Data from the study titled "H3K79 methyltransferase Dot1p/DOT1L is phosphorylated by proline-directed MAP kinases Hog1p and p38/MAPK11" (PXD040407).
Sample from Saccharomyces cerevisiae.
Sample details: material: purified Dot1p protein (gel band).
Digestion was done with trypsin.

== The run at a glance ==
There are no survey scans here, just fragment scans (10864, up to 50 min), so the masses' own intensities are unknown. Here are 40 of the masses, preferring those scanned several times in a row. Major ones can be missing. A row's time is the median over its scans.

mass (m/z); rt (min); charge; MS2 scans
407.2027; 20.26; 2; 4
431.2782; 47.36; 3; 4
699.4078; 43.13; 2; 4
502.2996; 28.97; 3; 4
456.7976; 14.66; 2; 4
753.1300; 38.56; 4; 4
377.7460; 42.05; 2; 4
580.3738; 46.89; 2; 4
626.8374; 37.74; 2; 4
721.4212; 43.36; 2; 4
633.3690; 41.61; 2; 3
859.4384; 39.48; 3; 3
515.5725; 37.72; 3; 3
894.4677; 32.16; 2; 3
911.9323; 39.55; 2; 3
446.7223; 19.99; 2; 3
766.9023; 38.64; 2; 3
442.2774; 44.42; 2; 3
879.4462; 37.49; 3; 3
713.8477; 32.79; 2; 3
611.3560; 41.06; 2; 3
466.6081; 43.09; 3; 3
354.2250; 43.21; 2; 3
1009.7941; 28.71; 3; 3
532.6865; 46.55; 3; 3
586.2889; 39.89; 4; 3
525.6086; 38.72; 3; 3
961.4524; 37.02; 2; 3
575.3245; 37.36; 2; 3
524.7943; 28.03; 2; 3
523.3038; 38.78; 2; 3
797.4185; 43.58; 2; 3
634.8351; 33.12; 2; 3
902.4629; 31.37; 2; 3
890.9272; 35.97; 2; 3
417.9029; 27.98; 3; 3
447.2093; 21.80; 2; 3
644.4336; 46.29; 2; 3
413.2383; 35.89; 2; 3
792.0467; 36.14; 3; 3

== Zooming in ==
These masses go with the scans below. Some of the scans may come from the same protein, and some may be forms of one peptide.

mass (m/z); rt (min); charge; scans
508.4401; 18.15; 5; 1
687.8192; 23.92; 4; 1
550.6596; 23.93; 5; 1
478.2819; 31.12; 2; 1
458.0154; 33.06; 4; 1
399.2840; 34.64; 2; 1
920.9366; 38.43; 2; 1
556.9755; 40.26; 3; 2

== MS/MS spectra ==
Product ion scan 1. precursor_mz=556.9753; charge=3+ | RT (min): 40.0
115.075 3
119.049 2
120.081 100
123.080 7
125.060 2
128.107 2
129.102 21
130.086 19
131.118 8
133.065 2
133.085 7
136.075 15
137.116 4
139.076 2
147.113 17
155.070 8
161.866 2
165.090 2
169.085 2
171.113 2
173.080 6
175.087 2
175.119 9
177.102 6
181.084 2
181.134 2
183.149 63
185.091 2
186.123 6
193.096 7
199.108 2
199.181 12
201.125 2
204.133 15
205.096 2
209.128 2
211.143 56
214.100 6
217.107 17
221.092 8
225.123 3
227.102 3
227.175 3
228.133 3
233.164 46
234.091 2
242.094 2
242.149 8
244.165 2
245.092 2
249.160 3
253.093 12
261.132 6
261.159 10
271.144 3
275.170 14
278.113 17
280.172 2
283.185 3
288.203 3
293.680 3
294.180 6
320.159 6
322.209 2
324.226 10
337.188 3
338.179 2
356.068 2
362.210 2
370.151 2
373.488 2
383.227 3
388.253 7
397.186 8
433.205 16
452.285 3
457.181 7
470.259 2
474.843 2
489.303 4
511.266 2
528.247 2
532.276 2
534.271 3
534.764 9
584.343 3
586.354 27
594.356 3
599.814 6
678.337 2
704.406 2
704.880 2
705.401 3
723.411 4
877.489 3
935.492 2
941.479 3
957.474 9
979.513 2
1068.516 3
Ranking: not identified

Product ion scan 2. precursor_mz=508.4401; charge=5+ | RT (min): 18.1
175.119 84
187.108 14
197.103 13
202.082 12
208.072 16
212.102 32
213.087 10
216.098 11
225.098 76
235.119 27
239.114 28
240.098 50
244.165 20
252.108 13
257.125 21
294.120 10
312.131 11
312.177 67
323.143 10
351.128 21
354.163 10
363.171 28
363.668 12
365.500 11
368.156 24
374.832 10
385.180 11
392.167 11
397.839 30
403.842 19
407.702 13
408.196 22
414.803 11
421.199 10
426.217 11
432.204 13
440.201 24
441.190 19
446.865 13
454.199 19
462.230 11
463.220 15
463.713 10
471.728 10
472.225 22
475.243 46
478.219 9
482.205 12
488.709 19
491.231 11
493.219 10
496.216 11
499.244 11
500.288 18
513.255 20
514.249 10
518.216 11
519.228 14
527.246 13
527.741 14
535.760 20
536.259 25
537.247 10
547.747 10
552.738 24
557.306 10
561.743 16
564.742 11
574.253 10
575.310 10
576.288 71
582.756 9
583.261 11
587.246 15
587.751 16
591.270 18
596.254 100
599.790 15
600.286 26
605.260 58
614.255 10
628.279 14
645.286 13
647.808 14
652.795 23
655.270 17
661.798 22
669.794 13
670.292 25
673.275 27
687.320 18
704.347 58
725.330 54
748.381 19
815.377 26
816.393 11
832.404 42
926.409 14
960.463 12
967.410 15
Ranking: {"SHSHSHPHSQSLQQQQQTYHR": "99%"}
Ion assignments: 175.119 is y1, 197.103 is a2, 216.098 is int(SQ), 225.098 is b2, 235.119 is int(HP), 257.125 is int(QQ), 294.120 is b3-H2O, 312.131 is b3, 312.177 is y2, 374.832 is b10+++, 385.180 is int(QQQ), 403.842 is b11+++, 407.702 is y6-H2O++, 408.196 is y6-NH3++, 454.199 is b8++, 471.728 is y7-H2O++, 472.225 is y7-NH3++, 475.243 is y3, 488.709 is b9-H2O++, 535.760 is y8-H2O++, 536.259 is y8-H2O++ 13C, 552.738 is b10-H2O++, 561.743 is b10++, 576.288 is y4, 596.254 is b11-H2O++, 599.790 is y9-H2O++, 600.286 is y9-NH3++, 605.260 is b11++, 645.286 is a6, 652.795 is b12-H2O++, 655.270 is b6-H2O, 661.798 is b12++, 673.275 is b6, 687.320 is y5-NH3, 704.347 is y5, 815.377 is y6-NH3, 816.393 is y13++, 832.404 is y6, 960.463 is y7
Probable second peptide in the scan: SVPNSNSNPDSNHR (3+), giving 187.108 is b2, 426.217 is y3, 513.255 is y4, 628.279 is y5, 725.330 is y6, 926.409 is y8

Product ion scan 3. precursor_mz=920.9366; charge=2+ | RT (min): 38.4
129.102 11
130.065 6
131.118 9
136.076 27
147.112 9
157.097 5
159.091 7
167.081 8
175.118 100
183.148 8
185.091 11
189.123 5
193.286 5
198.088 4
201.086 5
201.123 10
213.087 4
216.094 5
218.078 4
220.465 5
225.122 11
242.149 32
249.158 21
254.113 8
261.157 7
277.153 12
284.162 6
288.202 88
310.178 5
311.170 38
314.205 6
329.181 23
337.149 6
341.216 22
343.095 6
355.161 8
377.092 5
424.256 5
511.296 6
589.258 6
Ranking: unassigned

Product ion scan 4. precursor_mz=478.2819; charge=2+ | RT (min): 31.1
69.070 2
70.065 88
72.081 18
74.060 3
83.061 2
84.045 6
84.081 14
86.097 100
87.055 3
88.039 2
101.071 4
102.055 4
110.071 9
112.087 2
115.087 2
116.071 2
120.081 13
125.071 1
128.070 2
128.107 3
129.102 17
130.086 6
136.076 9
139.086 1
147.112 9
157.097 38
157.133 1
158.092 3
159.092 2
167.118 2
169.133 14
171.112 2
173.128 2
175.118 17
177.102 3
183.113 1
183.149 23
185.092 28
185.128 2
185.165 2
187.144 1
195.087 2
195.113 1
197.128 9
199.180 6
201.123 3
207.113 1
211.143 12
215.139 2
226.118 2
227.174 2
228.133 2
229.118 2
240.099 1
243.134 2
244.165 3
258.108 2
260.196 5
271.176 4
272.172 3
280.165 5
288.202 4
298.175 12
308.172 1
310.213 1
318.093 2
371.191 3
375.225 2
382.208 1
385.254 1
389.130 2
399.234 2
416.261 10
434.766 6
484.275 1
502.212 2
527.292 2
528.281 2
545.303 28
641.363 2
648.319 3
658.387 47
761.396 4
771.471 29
Ranking: {"SPLLEQLR": "99%"}
Ion assignments: 70.065 is imm. P, 84.045 is imm. E-H2O, 86.097 is imm. L/I, 101.071 is imm. Q, 102.055 is imm. E, 112.087 is imm. R-NH3, 157.097 is a2, 158.092 is y1-NH3, 175.118 is y1, 183.149 is int(PL-CO), 185.092 is b2, 199.180 is int(LL-CO), 211.143 is int(PL), 215.139 is int(LE-CO), 227.174 is int(LL), 240.099 is int(EQ-H2O), 243.134 is int(LE), 258.108 is int(EQ), 271.176 is y2-NH3, 280.165 is b3-H2O, 288.202 is y2, 298.175 is b3, 371.191 is int(LEQ), 399.234 is y3-NH3, 416.261 is y3, 434.766 is y7++, 484.275 is int(LLEQ), 527.292 is y4-H2O, 528.281 is y4-NH3, 545.303 is y4, 641.363 is y5-NH3, 658.387 is y5, 771.471 is y6

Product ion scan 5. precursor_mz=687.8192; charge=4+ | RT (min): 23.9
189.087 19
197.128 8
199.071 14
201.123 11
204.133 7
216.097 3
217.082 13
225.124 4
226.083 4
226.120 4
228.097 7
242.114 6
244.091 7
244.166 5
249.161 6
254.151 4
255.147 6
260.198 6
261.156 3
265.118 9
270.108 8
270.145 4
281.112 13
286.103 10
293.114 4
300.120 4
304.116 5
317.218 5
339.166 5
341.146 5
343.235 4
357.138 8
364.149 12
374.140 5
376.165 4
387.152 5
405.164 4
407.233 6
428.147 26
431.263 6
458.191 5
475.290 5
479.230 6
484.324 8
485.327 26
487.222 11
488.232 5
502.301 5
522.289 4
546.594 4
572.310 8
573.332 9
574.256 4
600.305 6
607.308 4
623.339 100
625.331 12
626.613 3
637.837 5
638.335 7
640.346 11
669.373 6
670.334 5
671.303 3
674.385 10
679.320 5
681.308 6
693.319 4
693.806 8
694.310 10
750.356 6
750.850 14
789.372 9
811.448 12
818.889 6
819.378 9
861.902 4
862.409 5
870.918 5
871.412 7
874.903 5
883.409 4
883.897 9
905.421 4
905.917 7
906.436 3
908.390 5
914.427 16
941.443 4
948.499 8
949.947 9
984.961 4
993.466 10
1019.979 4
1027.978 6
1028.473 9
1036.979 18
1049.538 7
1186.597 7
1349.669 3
Ranking: {"STDTASLSSASYNNYHTHHTAANLGK": "99%"}
Ion assignments: 189.087 is b2, 204.133 is y2, 286.103 is b3-H2O, 304.116 is b3, 317.218 is y3, 387.152 is b4-H2O, 405.164 is b4, 431.263 is y4, 458.191 is b5-H2O, 502.301 is y5, 573.332 is y6, 674.385 is y7, 789.372 is y14++, 811.448 is y8, 861.902 is y15-H2O++, 862.409 is y15-NH3++, 870.918 is y15++, 905.421 is y16-H2O++, 905.917 is y16-NH3++, 914.427 is y16++, 941.443 is y17-NH3++, 948.499 is y9, 949.947 is y17++, 984.961 is y18-NH3++, 993.466 is y18++, 1027.978 is y19-H2O++, 1028.473 is y19-NH3++, 1036.979 is y19++, 1049.538 is y10, 1186.597 is y11, 1349.669 is y12

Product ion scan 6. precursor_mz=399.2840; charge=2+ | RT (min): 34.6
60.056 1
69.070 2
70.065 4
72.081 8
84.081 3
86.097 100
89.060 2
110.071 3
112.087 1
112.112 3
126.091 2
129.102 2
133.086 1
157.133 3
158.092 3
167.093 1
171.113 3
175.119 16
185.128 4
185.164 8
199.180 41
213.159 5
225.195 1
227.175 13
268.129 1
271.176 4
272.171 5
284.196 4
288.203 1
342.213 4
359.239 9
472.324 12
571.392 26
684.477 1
Ranking: {"LIVIAIR": "99%"}
Ion assignments: 72.081 is imm. V, 86.097 is imm. L/I, 112.087 is imm. R-NH3, 157.133 is int(IA-CO), 158.092 is y1-NH3, 175.119 is y1, 185.128 is int(IA), 185.164 is int(IV-CO), 199.180 is a2, 213.159 is int(IV), 227.175 is b2, 271.176 is y2-NH3, 284.196 is int(VIA), 288.203 is y2, 342.213 is y3-NH3, 359.239 is y3, 472.324 is y4, 571.392 is y5, 684.477 is y6

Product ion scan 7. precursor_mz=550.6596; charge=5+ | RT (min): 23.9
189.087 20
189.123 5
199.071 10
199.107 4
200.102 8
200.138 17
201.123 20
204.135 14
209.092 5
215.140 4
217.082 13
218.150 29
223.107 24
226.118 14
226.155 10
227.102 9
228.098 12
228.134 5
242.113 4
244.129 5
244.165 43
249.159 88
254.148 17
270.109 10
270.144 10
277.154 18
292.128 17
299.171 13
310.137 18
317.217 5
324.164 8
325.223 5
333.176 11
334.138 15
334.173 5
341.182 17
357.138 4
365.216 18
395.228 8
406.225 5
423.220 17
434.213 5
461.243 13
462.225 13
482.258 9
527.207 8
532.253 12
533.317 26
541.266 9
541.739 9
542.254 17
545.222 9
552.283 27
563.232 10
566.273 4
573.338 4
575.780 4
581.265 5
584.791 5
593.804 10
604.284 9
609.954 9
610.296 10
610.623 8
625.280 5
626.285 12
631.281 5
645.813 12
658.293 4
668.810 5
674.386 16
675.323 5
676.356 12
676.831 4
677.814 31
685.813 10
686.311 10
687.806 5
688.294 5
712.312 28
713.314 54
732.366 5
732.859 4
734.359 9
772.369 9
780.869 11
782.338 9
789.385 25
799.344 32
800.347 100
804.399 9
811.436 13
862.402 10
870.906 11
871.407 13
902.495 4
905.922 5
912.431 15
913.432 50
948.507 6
Ranking: {"STDTASLSSASYNNYHTHHTAANLGK isolated at M+1": "90%"}
Ion assignments: 189.087 is b2, 204.135 is y2, 317.217 is y3, 406.225 is y8++, 545.222 is b6-H2O, 563.232 is b6, 573.338 is y6, 584.791 is y11-H2O++, 593.804 is y11++, 609.954 is y16+++, 658.293 is b7-H2O, 674.386 is y7, 732.366 is y13++, 780.869 is y14-NH3++, 789.385 is y14++, 811.436 is y8, 862.402 is y15-NH3++, 870.906 is y15++, 871.407 is y15++ 13C, 905.922 is y16-NH3++, 948.507 is y9

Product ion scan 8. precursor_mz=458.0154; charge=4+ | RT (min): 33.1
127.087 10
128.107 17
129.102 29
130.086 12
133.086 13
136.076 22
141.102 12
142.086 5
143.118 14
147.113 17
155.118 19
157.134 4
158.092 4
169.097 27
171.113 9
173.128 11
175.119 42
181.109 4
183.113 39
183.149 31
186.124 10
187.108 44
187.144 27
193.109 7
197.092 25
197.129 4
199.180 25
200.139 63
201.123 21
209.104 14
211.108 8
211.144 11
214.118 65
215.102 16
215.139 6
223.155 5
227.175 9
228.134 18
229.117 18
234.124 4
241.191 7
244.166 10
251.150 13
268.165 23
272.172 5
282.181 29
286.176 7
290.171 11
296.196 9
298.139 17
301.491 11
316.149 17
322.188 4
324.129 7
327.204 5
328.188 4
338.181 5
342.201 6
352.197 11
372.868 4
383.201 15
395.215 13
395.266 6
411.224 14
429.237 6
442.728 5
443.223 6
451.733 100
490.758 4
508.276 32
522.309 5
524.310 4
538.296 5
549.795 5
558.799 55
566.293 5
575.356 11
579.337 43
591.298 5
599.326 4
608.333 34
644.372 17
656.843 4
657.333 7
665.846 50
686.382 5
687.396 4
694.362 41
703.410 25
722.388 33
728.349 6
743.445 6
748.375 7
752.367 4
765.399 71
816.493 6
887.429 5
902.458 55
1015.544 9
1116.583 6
Ranking: none found

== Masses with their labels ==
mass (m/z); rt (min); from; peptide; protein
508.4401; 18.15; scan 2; SHSHSHPHSQSLQQQQQTYHR; PUF3
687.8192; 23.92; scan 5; STDTASLSSASYNNYHTHHTAANLGK; PUF3
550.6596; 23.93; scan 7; STDTASLSSASYNNYHTHHTAANLGK isolated at M+1; PUF3
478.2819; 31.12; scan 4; SPLLEQLR; PUF3
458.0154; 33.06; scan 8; unknown; -
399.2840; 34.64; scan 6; LIVIAIR; PUF3
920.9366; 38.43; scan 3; unknown; -
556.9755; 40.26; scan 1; unknown; -

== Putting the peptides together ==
- Scans 2, 4, 5, 6 and 7: 4 peptides of mRNA-binding protein PUF3 (PUF3, Q07807). These scans cover residues 112-137, 494-522 and 841-847 of its 879 residues.